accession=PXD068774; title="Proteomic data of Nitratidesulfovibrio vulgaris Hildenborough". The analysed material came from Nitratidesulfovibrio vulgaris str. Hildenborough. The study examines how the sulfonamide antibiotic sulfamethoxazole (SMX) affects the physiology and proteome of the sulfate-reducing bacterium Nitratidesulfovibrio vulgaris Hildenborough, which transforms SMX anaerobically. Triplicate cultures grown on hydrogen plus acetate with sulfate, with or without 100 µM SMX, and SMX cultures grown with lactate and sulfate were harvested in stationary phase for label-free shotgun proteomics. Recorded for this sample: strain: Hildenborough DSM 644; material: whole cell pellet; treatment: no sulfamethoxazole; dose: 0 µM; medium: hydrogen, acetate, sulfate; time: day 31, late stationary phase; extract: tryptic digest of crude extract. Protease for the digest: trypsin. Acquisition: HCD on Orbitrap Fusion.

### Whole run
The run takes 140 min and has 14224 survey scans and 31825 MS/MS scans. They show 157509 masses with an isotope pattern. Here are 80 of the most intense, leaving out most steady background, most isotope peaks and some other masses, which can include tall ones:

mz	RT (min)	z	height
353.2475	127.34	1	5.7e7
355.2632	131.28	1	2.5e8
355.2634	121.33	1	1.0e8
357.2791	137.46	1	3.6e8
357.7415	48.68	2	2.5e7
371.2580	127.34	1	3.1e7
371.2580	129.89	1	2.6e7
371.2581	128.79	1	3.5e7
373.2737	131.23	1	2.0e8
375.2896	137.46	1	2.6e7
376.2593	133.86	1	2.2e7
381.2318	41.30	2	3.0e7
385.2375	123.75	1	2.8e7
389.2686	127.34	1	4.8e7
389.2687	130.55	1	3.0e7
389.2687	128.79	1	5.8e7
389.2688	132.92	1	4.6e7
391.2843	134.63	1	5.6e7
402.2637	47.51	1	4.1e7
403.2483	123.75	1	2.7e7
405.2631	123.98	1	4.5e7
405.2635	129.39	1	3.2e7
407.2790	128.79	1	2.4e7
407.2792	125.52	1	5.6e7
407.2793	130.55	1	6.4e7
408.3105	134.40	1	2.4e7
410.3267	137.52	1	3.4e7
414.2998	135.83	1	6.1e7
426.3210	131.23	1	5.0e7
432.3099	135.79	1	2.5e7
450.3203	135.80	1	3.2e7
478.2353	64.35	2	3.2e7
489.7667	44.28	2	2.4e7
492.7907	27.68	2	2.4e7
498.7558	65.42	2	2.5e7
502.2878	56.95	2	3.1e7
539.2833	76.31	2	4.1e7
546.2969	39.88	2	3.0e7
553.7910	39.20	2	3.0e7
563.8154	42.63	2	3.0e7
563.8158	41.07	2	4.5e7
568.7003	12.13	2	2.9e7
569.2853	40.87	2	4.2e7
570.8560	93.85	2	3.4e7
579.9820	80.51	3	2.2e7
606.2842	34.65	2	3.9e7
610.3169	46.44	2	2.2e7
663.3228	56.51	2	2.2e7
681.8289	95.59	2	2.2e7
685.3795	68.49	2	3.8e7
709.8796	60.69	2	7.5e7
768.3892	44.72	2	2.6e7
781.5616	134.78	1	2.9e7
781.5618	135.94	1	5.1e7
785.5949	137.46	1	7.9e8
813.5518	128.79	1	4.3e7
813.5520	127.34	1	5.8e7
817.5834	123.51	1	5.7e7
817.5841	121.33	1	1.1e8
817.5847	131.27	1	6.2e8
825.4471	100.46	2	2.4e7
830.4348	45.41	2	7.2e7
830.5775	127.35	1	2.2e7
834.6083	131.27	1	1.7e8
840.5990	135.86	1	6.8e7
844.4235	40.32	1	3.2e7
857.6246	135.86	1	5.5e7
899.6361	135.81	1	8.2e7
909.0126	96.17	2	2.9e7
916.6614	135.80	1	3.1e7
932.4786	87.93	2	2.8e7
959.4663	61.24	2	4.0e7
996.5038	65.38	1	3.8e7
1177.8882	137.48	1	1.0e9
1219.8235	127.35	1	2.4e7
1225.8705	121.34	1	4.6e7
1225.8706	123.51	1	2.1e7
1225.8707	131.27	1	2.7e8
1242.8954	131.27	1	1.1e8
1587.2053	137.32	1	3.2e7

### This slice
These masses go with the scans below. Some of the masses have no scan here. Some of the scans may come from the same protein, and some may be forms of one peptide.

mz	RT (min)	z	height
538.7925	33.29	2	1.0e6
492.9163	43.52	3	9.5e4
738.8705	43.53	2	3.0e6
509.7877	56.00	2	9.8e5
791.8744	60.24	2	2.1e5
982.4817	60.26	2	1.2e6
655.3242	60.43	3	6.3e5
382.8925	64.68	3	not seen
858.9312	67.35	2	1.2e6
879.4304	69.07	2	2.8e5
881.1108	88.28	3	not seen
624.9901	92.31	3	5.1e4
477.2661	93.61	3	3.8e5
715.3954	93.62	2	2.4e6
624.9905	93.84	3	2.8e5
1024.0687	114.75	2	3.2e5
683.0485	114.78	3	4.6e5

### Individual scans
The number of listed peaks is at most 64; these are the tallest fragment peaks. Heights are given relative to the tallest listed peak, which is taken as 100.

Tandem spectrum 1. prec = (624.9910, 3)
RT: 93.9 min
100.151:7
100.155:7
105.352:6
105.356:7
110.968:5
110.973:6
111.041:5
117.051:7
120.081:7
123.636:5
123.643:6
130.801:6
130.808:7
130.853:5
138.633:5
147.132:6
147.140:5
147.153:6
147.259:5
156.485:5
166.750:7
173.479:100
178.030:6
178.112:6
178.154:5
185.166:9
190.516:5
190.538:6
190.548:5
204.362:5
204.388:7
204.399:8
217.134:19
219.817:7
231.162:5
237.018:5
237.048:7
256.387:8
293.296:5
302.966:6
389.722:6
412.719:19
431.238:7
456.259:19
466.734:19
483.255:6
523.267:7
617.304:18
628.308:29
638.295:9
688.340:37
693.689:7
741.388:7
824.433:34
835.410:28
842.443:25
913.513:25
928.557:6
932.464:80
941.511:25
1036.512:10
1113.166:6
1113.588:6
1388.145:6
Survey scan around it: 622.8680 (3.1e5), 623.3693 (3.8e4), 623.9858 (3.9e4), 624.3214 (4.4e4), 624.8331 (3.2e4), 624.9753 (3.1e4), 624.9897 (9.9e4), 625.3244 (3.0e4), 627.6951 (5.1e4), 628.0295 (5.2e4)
Annotation: 120.081 (Imm-F); 412.719 (b8-H2O++); 431.238 (y3+); 456.259 (b4+); 466.734 (y8++); 617.304 (y5+); 628.308 (b6+); 688.340 (y6+); 741.388 (b7+); 824.433 (b8-H2O+); 835.410 (y7+); 842.443 (b8+); 913.513 (a9+); 932.464 (y8+); 941.511 (b9+)
Proposed peptide: RIADGDLTVPFAGEQQR, probability 0.99
Source protein: Methyl-accepting chemotaxis protein (DVU_0591, Q72EI7)

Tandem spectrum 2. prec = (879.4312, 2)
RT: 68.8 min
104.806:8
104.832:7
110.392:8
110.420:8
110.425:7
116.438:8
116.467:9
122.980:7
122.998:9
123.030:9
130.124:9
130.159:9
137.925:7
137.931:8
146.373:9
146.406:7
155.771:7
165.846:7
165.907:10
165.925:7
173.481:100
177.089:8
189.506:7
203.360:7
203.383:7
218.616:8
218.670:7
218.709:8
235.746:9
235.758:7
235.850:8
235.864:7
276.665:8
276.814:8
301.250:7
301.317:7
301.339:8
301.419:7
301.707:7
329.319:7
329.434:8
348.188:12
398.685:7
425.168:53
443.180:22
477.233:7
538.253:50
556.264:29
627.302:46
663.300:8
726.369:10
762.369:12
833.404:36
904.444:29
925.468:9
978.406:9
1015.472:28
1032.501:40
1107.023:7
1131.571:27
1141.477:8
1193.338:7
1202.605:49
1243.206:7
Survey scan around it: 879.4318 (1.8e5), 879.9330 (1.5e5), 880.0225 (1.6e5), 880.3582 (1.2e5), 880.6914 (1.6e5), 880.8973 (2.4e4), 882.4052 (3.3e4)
Annotation: 348.188 (y4+); 425.168 (b4-H2O+); 443.180 (b4+); 477.233 (y5+); 538.253 (b5-H2O+); 556.264 (b5+); 627.302 (b6+); 663.300 (y7+); 726.369 (b7+); 762.369 (y8+); 833.404 (y9+); 904.444 (y10+); 925.468 (b9+); 1015.472 (y11-NH3+); 1032.501 (y11+); 1131.571 (y12+); 1202.605 (y13+)
Proposed peptide: (-17.03)-QTETIAVQAAVDAESGGK, probability 0.99
Source protein: Methyl-accepting chemotaxis protein (DVU_0591, Q72EI7)

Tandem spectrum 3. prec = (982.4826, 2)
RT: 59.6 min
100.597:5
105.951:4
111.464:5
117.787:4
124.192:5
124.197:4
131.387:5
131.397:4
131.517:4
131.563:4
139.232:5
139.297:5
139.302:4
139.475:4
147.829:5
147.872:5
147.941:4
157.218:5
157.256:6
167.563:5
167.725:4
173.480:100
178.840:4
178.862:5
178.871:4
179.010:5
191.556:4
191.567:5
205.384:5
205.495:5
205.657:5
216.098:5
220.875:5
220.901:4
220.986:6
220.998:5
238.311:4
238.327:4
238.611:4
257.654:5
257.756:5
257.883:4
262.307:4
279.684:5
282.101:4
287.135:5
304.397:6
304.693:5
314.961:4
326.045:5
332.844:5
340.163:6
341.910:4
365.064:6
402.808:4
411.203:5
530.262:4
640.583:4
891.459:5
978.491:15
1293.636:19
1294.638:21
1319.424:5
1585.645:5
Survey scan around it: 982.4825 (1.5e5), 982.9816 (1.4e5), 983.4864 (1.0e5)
Annotation: 216.098 (b3+); 287.135 (b4+); 340.163 (b5-H2O+); 411.203 (b6-H2O+); 891.459 (y9+); 978.491 (y10+); 1293.636 (y13+); 1294.638 (y13+ M+1)
Proposed peptide: SGAAAAEISDLSASSTAVAER, probability 0.90
Source protein: Methyl-accepting chemotaxis protein (DVU_0591, Q72EI7)

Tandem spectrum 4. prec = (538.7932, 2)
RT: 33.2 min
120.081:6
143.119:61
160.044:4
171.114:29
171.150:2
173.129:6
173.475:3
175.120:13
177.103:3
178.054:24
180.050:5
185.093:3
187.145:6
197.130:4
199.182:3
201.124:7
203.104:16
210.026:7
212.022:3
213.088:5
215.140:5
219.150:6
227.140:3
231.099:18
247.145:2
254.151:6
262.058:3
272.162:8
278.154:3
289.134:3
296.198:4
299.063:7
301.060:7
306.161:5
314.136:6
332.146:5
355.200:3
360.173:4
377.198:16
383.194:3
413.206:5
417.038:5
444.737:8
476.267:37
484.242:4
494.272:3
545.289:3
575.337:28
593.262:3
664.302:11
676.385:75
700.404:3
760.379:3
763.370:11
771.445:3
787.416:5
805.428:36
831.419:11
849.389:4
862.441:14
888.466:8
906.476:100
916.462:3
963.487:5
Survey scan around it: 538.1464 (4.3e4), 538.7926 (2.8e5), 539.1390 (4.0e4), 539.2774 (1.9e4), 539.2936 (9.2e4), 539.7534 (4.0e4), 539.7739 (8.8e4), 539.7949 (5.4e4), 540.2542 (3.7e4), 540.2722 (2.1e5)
Annotation: 143.119 (a2+); 171.114 (b2+); 173.129 (internal VT-CO); 175.120 (y1+); 201.124 (internal VT); 203.104 (internal TE-CO); 213.088 (internal TE-H2O); 231.099 (internal TE); 254.151 (b3-H2O+); 272.162 (b3+); 289.134 (y2-NH3+); 306.161 (y2+); 314.136 (internal TET-H2O); 332.146 (internal TET); 360.173 (y3-NH3+); 377.198 (y3+); 383.194 (b4-H2O+); 444.737 (y8-H2O++); 476.267 (y4+); 484.242 (b5-H2O+); 494.272 (y9-H2O++); 575.337 (y5+); 676.385 (y6+); 787.416 (y7-H2O+); 805.428 (y7+); 888.466 (y8-H2O+); 906.476 (y8+)
Proposed peptide: AVTETVVAMR, probability 0.99
Source protein: Methyl-accepting chemotaxis protein (DVU_0591, Q72EI7)

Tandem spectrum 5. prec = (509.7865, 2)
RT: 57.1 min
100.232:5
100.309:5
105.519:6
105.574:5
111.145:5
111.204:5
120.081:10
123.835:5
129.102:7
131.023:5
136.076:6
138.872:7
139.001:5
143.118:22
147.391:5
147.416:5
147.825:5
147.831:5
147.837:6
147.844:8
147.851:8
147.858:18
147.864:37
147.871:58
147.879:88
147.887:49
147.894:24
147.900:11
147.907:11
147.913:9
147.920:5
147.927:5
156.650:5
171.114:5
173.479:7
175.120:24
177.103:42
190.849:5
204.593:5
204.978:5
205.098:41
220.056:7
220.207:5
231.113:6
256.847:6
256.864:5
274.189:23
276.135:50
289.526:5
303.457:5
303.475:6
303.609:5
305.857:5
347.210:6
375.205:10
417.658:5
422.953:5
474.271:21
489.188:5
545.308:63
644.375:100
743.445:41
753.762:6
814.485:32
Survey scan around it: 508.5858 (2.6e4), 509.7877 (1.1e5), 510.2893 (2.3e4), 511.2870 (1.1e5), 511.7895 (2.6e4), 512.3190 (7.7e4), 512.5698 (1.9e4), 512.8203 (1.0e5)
Annotation: 120.081 (Imm-F); 143.118 (internal AV-CO); 171.114 (internal AV); 175.120 (y1+); 177.103 (a2+); 205.098 (b2+); 274.189 (y2+); 276.135 (b3+); 347.210 (a4+); 375.205 (b4+); 474.271 (b5+); 545.308 (b6+); 644.375 (y6+); 743.445 (y7+); 814.485 (y8+)
Proposed peptide: GFAVVAAEVR, probability 0.99
Source protein: Methyl-accepting chemotaxis protein (DVU_0591, Q72EI7)

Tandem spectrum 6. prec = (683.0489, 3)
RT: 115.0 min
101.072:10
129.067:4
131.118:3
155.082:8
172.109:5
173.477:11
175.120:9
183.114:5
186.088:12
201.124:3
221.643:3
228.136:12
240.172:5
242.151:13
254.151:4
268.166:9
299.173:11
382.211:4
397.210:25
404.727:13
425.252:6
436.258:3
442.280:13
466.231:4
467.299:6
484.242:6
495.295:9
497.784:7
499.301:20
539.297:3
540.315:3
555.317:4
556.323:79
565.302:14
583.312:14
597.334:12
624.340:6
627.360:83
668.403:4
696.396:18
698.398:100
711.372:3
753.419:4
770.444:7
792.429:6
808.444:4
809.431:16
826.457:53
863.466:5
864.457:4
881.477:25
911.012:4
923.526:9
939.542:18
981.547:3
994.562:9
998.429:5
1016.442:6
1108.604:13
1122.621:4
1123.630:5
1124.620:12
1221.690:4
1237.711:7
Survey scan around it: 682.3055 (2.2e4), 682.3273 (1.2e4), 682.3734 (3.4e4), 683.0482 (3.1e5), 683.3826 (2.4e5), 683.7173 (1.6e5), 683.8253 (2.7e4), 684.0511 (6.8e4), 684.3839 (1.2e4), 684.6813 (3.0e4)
Annotation: 101.072 (a2+); 129.067 (b2+); 155.082 (internal PG); 175.120 (y1+); 186.088 (internal GQ); 221.643 (y4++); 228.136 (b3+); 242.151 (internal QL); 254.151 (internal GVP); 268.166 (internal PGI); 299.173 (internal LGQ); 382.211 (b5+); 397.210 (internal PGIE); 425.252 (y4-NH3+); 442.280 (y4+); 467.299 (a6+); 484.242 (internal PGIES); 495.295 (b6+); 499.301 (y5+); 539.297 (y6-NH3+); 556.323 (y6+); 583.312 (internal PGIESV); 624.340 (b7+); 627.360 (y7+); 698.398 (y8+); 711.372 (b8+); 792.429 (b9-H2O+); 809.431 (y9-NH3+); 826.457 (y9+); 923.526 (b10+); 939.542 (y10+); 1108.604 (b12+); 1124.620 (y12+); 1221.690 (b13+); 1237.711 (y13+)
Proposed peptide: AGVPGIESVLGQLQAAGGPGLR, probability 0.99
Source protein: Methyl-accepting chemotaxis protein (DVU_0591, Q72EI7)

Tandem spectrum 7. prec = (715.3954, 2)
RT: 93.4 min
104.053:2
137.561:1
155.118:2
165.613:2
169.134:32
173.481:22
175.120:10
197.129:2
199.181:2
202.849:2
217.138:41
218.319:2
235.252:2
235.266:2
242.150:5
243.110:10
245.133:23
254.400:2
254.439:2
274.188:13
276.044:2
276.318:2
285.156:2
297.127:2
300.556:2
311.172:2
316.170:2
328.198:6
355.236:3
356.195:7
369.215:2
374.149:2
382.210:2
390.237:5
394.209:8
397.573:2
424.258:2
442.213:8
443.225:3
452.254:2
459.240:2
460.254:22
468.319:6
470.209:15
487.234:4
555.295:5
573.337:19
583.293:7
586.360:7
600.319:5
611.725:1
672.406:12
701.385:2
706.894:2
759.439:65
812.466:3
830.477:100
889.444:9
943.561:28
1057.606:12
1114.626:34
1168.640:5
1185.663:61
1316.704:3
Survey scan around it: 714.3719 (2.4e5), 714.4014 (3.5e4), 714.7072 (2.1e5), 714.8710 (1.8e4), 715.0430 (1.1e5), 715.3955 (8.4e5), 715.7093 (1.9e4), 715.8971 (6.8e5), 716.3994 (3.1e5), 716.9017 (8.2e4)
Annotation: 104.053 (Imm-M); 175.120 (y1+); 217.138 (a2+); 243.110 (internal AGN); 245.133 (b2+); 274.188 (y2+); 285.156 (internal GNL); 316.170 (b3+); 356.195 (internal AGNL); 374.149 (internal MAGN); 443.225 (y4-NH3+); 459.240 (a5+); 460.254 (y4+); 470.209 (b5-NH3+); 487.234 (b5+); 573.337 (y5+); 583.293 (b6-NH3+); 600.319 (b6+); 672.406 (y6+); 759.439 (y7+); 812.466 (y8-H2O+); 830.477 (y8+); 943.561 (y9+); 1057.606 (y10+); 1114.626 (y11+); 1168.640 (y12-NH3+); 1185.663 (y12+); 1316.704 (y13+)
Proposed peptide: LMAGNLASVIGEVR, probability 0.99
Source protein: Methyl-accepting chemotaxis protein (DVU_0591, Q72EI7)

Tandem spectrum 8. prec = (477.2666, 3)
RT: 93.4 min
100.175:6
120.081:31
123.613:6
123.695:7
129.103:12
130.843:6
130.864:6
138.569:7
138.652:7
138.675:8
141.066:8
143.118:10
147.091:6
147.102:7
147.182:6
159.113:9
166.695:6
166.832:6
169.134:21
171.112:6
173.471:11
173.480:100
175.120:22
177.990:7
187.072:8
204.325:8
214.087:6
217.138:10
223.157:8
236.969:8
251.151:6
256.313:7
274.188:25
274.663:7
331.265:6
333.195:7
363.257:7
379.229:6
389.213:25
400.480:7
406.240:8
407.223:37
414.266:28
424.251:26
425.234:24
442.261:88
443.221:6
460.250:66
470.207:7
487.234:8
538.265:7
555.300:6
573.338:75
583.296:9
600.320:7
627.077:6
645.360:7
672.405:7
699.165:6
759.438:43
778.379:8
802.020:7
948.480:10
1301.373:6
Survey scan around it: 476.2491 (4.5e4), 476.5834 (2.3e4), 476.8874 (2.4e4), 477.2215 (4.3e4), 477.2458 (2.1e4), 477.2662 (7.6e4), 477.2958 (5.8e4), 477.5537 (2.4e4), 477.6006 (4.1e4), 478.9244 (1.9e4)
Same neutral mass as scan 7, in a different charge state and at about the same time. Recurring here: scan 7's b5+, b6+, y1+, y2+, y4+, y5+, y6+ and y7+.
Annotation: 175.120 (y1+); 217.138 (a2+); 274.188 (y2+); 443.221 (y4-NH3+); 460.250 (y4+); 470.207 (b5-NH3+); 487.234 (b5+); 573.338 (y5+); 583.296 (b6-NH3+); 600.320 (b6+); 672.405 (y6+); 759.438 (y7+)
Proposed peptide: LMAGNLASVIGEVR, probability 0.99
Source protein: Methyl-accepting chemotaxis protein (DVU_0591, Q72EI7)

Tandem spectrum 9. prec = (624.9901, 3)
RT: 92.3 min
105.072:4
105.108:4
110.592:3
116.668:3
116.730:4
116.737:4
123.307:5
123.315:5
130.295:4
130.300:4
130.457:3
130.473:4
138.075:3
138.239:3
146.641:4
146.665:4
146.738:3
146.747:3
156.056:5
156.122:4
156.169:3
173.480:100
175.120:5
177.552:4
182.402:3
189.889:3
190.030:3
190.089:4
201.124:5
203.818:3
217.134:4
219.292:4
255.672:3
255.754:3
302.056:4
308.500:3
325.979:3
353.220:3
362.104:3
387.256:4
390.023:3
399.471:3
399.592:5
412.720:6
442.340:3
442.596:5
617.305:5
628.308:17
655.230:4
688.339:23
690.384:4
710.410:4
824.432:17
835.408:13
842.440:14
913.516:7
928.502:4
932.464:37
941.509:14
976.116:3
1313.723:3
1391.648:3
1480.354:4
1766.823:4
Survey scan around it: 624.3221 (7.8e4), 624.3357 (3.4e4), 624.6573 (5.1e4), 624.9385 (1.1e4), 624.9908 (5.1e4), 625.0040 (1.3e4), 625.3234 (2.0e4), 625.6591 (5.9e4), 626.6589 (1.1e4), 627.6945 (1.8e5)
Same precursor as scan 1, but 2 min earlier. The peaks in common include scan 1's b6+, b8+, b9+, y5+, y6+, y7+ and y8+.
Annotation: 175.120 (y1+); 412.720 (b8-H2O++); 617.305 (y5+); 628.308 (b6+); 688.339 (y6+); 824.432 (b8-H2O+); 835.408 (y7+); 842.440 (b8+); 913.516 (a9+); 932.464 (y8+); 941.509 (b9+)
Proposed peptide: RIADGDLTVPFAGEQQR, probability 0.90
Source protein: Methyl-accepting chemotaxis protein (DVU_0591, Q72EI7)

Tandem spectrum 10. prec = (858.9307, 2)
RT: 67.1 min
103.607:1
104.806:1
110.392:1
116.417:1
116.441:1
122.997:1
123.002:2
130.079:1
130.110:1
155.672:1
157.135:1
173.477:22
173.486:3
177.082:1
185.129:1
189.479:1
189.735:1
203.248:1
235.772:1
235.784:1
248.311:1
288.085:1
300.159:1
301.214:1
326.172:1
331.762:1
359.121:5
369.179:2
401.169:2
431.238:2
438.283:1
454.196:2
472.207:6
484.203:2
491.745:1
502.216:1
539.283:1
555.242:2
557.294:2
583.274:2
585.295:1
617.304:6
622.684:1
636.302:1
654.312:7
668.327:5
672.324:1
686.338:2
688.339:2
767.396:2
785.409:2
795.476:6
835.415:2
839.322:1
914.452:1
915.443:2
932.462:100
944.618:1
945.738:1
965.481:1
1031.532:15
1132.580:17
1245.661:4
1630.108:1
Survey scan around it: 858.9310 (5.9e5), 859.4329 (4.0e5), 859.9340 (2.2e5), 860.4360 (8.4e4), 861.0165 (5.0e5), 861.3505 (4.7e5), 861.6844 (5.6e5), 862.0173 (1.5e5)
Relative to scan 9, the neutral mass is about 156.10 Da lighter. The peaks in common include scan 9's y5+, y6+, y7+ and y8+. Moved by the same mass: scan 9's b6+ to 472.207 (b5+ here), b8+ to 686.338 (b7+ here), b9+ to 785.409 (b8+ here).
Annotation: 157.135 (a2+); 185.129 (b2+); 288.085 (internal DGD); 300.159 (b3+); 359.121 (internal ADGD); 401.169 (internal DGDL); 431.238 (y3+); 454.196 (b5-H2O+); 472.207 (b5+); 557.294 (a6+); 585.295 (b6+); 617.304 (y5+); 668.327 (b7-H2O+); 686.338 (b7+); 688.339 (y6+); 767.396 (b8-H2O+); 785.409 (b8+); 835.415 (y7+); 914.452 (y8-H2O+); 915.443 (y8-NH3+); 932.462 (y8+); 1031.532 (y9+); 1132.580 (y10+); 1245.661 (y11+)
Proposed peptide: IADGDLTVPFAGEQQR, probability 0.99
Source protein: Methyl-accepting chemotaxis protein (DVU_0591, Q72EI7)

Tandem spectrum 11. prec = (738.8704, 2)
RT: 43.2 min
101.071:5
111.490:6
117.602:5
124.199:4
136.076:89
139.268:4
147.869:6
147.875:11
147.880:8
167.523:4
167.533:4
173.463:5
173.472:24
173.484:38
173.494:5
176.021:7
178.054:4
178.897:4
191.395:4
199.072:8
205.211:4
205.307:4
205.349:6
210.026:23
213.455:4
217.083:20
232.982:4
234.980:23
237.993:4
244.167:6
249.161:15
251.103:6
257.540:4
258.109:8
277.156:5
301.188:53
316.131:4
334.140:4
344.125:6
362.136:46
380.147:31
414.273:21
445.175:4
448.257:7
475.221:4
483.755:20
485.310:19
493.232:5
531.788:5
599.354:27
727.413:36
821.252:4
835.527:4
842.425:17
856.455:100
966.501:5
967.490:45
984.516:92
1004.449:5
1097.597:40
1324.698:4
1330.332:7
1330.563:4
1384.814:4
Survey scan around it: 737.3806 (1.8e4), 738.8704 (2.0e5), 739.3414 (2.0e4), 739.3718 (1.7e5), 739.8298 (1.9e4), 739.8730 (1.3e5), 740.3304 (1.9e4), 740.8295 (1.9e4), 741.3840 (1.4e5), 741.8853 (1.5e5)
Annotation: 101.071 (Imm-Q); 136.076 (Imm-Y); 199.072 (b2-H2O+); 217.083 (b2+); 244.167 (y2+); 249.161 (internal YL-CO); 251.103 (internal SY); 258.109 (internal QE); 277.156 (internal YL); 301.188 (y3+); 362.136 (b3-H2O+); 380.147 (b3+); 414.273 (y4+); 475.221 (b4-H2O+); 483.755 (y9-H2O++); 485.310 (y5+); 493.232 (b4+); 599.354 (y6+); 727.413 (y7+); 856.455 (y8+); 966.501 (y9-H2O+); 967.490 (y9-NH3+); 984.516 (y9+); 1097.597 (y10+)
Proposed peptide: ESYLQEQNALGPK, probability 0.99
Source protein: Methyl-accepting chemotaxis protein (DVU_0591, Q72EI7)

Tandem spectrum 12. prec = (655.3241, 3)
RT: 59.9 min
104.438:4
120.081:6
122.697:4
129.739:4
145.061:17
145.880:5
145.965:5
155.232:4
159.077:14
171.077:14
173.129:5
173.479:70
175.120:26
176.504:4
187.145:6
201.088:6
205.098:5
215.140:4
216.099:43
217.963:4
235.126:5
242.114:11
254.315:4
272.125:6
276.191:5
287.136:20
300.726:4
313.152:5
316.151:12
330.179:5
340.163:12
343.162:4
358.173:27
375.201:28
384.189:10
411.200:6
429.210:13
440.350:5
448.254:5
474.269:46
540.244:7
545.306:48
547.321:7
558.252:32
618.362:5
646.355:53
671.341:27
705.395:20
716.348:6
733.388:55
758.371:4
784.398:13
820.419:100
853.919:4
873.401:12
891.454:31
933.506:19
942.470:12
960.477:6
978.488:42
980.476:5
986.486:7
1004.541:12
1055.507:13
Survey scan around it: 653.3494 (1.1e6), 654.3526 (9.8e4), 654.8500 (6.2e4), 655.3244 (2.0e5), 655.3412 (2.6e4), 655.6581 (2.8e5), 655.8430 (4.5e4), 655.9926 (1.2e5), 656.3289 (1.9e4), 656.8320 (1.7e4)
The same neutral mass as scan 3, in a different charge state and at about the same time. The peaks in common include that scan's b3+, b4+, y9+ and y10+.
Annotation: 145.061 (b2+); 159.077 (internal SA); 175.120 (y1+); 201.088 (internal AE); 216.099 (b3+); 272.125 (internal AAE); 287.136 (b4+); 316.151 (internal ISD); 330.179 (a5+); 340.163 (b5-H2O+); 343.162 (internal AAAE); 358.173 (b5+); 375.201 (y3+); 411.200 (b6-H2O+); 429.210 (b6+); 474.269 (y4+); 540.244 (b7-H2O+); 545.306 (y5+); 558.252 (b7+); 646.355 (y6+); 671.341 (b8+); 733.388 (y7+); 758.371 (b9+); 820.419 (y8+); 873.401 (b10+); 891.454 (y9+); 960.477 (y10-H2O+); 978.488 (y10+); 986.486 (b11+); 1055.507 (b12-H2O+)
Proposed peptide: SGAAAAEISDLSASSTAVAER, probability 0.99
Source protein: Methyl-accepting chemotaxis protein (DVU_0591, Q72EI7)
Probably co-isolated: FGTALDSAVSSVR [z=2] - 205.098 (b2+); 448.254 (y4+); 547.321 (y5+); 618.362 (y6+); 705.395 (y7+); 933.506 (y9+); 1004.541 (y10+)

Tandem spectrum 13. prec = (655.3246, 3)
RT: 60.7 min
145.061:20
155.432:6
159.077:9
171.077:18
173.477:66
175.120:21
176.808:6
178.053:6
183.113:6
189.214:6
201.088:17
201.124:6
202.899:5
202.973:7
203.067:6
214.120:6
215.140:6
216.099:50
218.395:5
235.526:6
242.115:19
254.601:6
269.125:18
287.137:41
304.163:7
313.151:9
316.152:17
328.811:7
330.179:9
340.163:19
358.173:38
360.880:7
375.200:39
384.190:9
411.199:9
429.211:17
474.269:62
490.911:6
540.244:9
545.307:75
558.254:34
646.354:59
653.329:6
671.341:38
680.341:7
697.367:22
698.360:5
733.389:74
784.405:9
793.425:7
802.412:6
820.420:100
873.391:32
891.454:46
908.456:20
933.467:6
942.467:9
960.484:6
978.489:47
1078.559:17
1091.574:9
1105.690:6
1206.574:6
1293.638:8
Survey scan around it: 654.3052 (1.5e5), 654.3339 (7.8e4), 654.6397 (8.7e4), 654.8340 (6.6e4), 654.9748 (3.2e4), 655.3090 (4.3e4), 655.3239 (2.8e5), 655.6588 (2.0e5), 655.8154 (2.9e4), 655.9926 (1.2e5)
Same neutral mass as scan 3, in a different charge state. Recurring here: scan 3's b3+, b4+, y9+, y10+ and y13+.
Annotation: 145.061 (b2+); 159.077 (internal SA); 175.120 (y1+); 183.113 (internal IS-H2O); 201.088 (internal AE); 201.124 (internal IS); 203.067 (internal SD); 214.120 (internal AAA); 216.099 (b3+); 269.125 (b4-H2O+); 287.137 (b4+); 304.163 (y2+); 316.152 (internal ISD); 330.179 (a5+); 340.163 (b5-H2O+); 358.173 (b5+); 375.200 (y3+); 411.199 (b6-H2O+); 429.211 (b6+); 474.269 (y4+); 540.244 (b7-H2O+); 545.307 (y5+); 558.254 (b7+); 646.354 (y6+); 653.329 (b8-H2O+); 671.341 (b8+); 733.389 (y7+); 802.412 (y8-H2O+); 820.420 (y8+); 873.391 (b10+); 891.454 (y9+); 960.484 (y10-H2O+); 978.489 (y10+); 1091.574 (y11+); 1293.638 (y13+)
Proposed peptide: SGAAAAEISDLSASSTAVAER, probability 0.99
Source protein: Methyl-accepting chemotaxis protein (DVU_0591, Q72EI7)

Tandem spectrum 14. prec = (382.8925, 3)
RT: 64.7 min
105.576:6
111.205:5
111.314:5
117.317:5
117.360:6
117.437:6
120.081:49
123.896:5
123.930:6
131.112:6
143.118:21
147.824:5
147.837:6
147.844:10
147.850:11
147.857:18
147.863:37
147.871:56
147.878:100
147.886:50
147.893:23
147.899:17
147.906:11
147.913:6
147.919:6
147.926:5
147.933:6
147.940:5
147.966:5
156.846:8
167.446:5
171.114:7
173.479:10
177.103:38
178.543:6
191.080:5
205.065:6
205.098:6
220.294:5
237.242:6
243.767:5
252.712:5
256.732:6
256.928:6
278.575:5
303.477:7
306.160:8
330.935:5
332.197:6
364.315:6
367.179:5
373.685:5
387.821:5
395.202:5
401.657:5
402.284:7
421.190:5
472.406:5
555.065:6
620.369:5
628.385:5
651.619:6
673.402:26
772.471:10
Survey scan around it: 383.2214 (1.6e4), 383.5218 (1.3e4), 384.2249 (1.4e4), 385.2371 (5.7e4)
Compared with scan 5, this peptide measures about 128.10 Da heavier. The peaks in common include scan 5's b2+. Moved by the same mass: scan 5's y2+ to 402.284 (y3+ here), y6+ to 772.471 (y7+ here).
Annotation: 120.081 (Imm-F); 177.103 (a2+); 205.098 (b2+); 402.284 (y3+); 673.402 (y6+); 772.471 (y7+)
Proposed peptide: GFAVVAAEVRK, probability 0.90
Source protein: Methyl-accepting chemotaxis protein (DVU_0591, Q72EI7)

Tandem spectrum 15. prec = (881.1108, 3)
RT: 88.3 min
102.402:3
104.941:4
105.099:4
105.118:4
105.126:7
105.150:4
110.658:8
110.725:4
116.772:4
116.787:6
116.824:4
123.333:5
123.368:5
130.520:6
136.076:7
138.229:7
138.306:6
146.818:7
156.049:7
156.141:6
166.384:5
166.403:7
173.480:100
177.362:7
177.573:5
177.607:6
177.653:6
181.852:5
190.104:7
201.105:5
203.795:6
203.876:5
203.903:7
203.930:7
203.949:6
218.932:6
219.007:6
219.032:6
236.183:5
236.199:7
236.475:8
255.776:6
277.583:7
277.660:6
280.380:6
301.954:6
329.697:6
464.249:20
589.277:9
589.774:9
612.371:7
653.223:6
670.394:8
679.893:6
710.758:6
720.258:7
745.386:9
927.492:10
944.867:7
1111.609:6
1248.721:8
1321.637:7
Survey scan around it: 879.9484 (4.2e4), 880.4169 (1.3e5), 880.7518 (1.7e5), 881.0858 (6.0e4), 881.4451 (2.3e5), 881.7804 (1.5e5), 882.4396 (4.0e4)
Annotation: 464.249 (b8++); 670.394 (b6+); 745.386 (y7+); 927.492 (b8+); 1111.609 (b10+)
Proposed peptide: RTAELVQEIAAASNEQNAGAEQVNK, probability 0.60 / none of these, probability 0.40
Source protein: Methyl-accepting chemotaxis protein (DVU_0591, Q72EI7), if the peptide is right

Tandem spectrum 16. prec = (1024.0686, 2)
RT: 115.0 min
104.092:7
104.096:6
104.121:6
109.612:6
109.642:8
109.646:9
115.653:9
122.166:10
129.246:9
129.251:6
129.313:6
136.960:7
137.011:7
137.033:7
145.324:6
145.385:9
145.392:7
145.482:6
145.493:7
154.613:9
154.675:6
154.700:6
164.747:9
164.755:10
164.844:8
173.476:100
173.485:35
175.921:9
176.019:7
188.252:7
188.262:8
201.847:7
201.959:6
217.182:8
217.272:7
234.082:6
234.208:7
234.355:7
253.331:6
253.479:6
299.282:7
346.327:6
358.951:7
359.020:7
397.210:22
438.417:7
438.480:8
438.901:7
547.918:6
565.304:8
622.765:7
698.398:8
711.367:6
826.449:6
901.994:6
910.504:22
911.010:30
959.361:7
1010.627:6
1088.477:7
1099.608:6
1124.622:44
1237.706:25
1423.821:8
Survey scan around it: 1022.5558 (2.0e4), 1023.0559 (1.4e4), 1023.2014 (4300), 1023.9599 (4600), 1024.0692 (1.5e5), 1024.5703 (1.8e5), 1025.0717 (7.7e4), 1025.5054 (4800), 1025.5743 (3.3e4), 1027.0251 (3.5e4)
The same neutral mass as scan 6, in a different charge state and at about the same time. Recurring here: that scan's b8+, y8+, y9+, y12+ and y13+.
Annotation: 698.398 (y8+); 711.367 (b8+); 826.449 (y9+); 901.994 (y19-NH3++); 910.504 (y19++); 911.010 (y19++ M+1); 1124.622 (y12+); 1237.706 (y13+); 1423.821 (y15+)
Proposed peptide: AGVPGIESVLGQLQAAGGPGLR, probability 0.90
Source protein: Methyl-accepting chemotaxis protein (DVU_0591, Q72EI7)

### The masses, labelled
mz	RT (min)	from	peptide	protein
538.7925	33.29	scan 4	AVTETVVAMR	Methyl-accepting chemotaxis protein (Q72EI7)
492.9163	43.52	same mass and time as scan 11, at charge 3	ESYLQEQNALGPK	Methyl-accepting chemotaxis protein (Q72EI7)
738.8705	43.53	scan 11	ESYLQEQNALGPK	Methyl-accepting chemotaxis protein (Q72EI7)
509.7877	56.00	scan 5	GFAVVAAEVR	Methyl-accepting chemotaxis protein (Q72EI7)
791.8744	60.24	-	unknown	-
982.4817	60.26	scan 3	SGAAAAEISDLSASSTAVAER	Methyl-accepting chemotaxis protein (Q72EI7)
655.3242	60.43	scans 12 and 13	SGAAAAEISDLSASSTAVAER	Methyl-accepting chemotaxis protein (Q72EI7)
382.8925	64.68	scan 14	GFAVVAAEVRK	Methyl-accepting chemotaxis protein (Q72EI7)
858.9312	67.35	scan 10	IADGDLTVPFAGEQQR	Methyl-accepting chemotaxis protein (Q72EI7)
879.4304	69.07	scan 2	(-17.03)-QTETIAVQAAVDAESGGK	Methyl-accepting chemotaxis protein (Q72EI7)
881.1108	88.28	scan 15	RTAELVQEIAAASNEQNAGAEQVNK (uncertain)	Methyl-accepting chemotaxis protein (Q72EI7), if the peptide is right
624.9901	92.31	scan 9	RIADGDLTVPFAGEQQR	Methyl-accepting chemotaxis protein (Q72EI7)
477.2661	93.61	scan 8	LMAGNLASVIGEVR	Methyl-accepting chemotaxis protein (Q72EI7)
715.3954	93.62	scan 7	LMAGNLASVIGEVR	Methyl-accepting chemotaxis protein (Q72EI7)
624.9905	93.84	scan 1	RIADGDLTVPFAGEQQR	Methyl-accepting chemotaxis protein (Q72EI7)
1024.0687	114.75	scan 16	AGVPGIESVLGQLQAAGGPGLR	Methyl-accepting chemotaxis protein (Q72EI7)
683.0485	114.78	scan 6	AGVPGIESVLGQLQAAGGPGLR	Methyl-accepting chemotaxis protein (Q72EI7)

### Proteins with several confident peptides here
- Scans 1, 2, 3, 4, 5, 6, 7, 8, 9, 10, 11, 12, 13, 14 and 16: 10 peptides of Methyl-accepting chemotaxis protein (DVU_0591, Q72EI7). These scans cover residues 197-218, 269-281, 332-348, 356-369, 423-450, 486-496 and 501-521 of its 652 residues. Scan 15 may belong here too.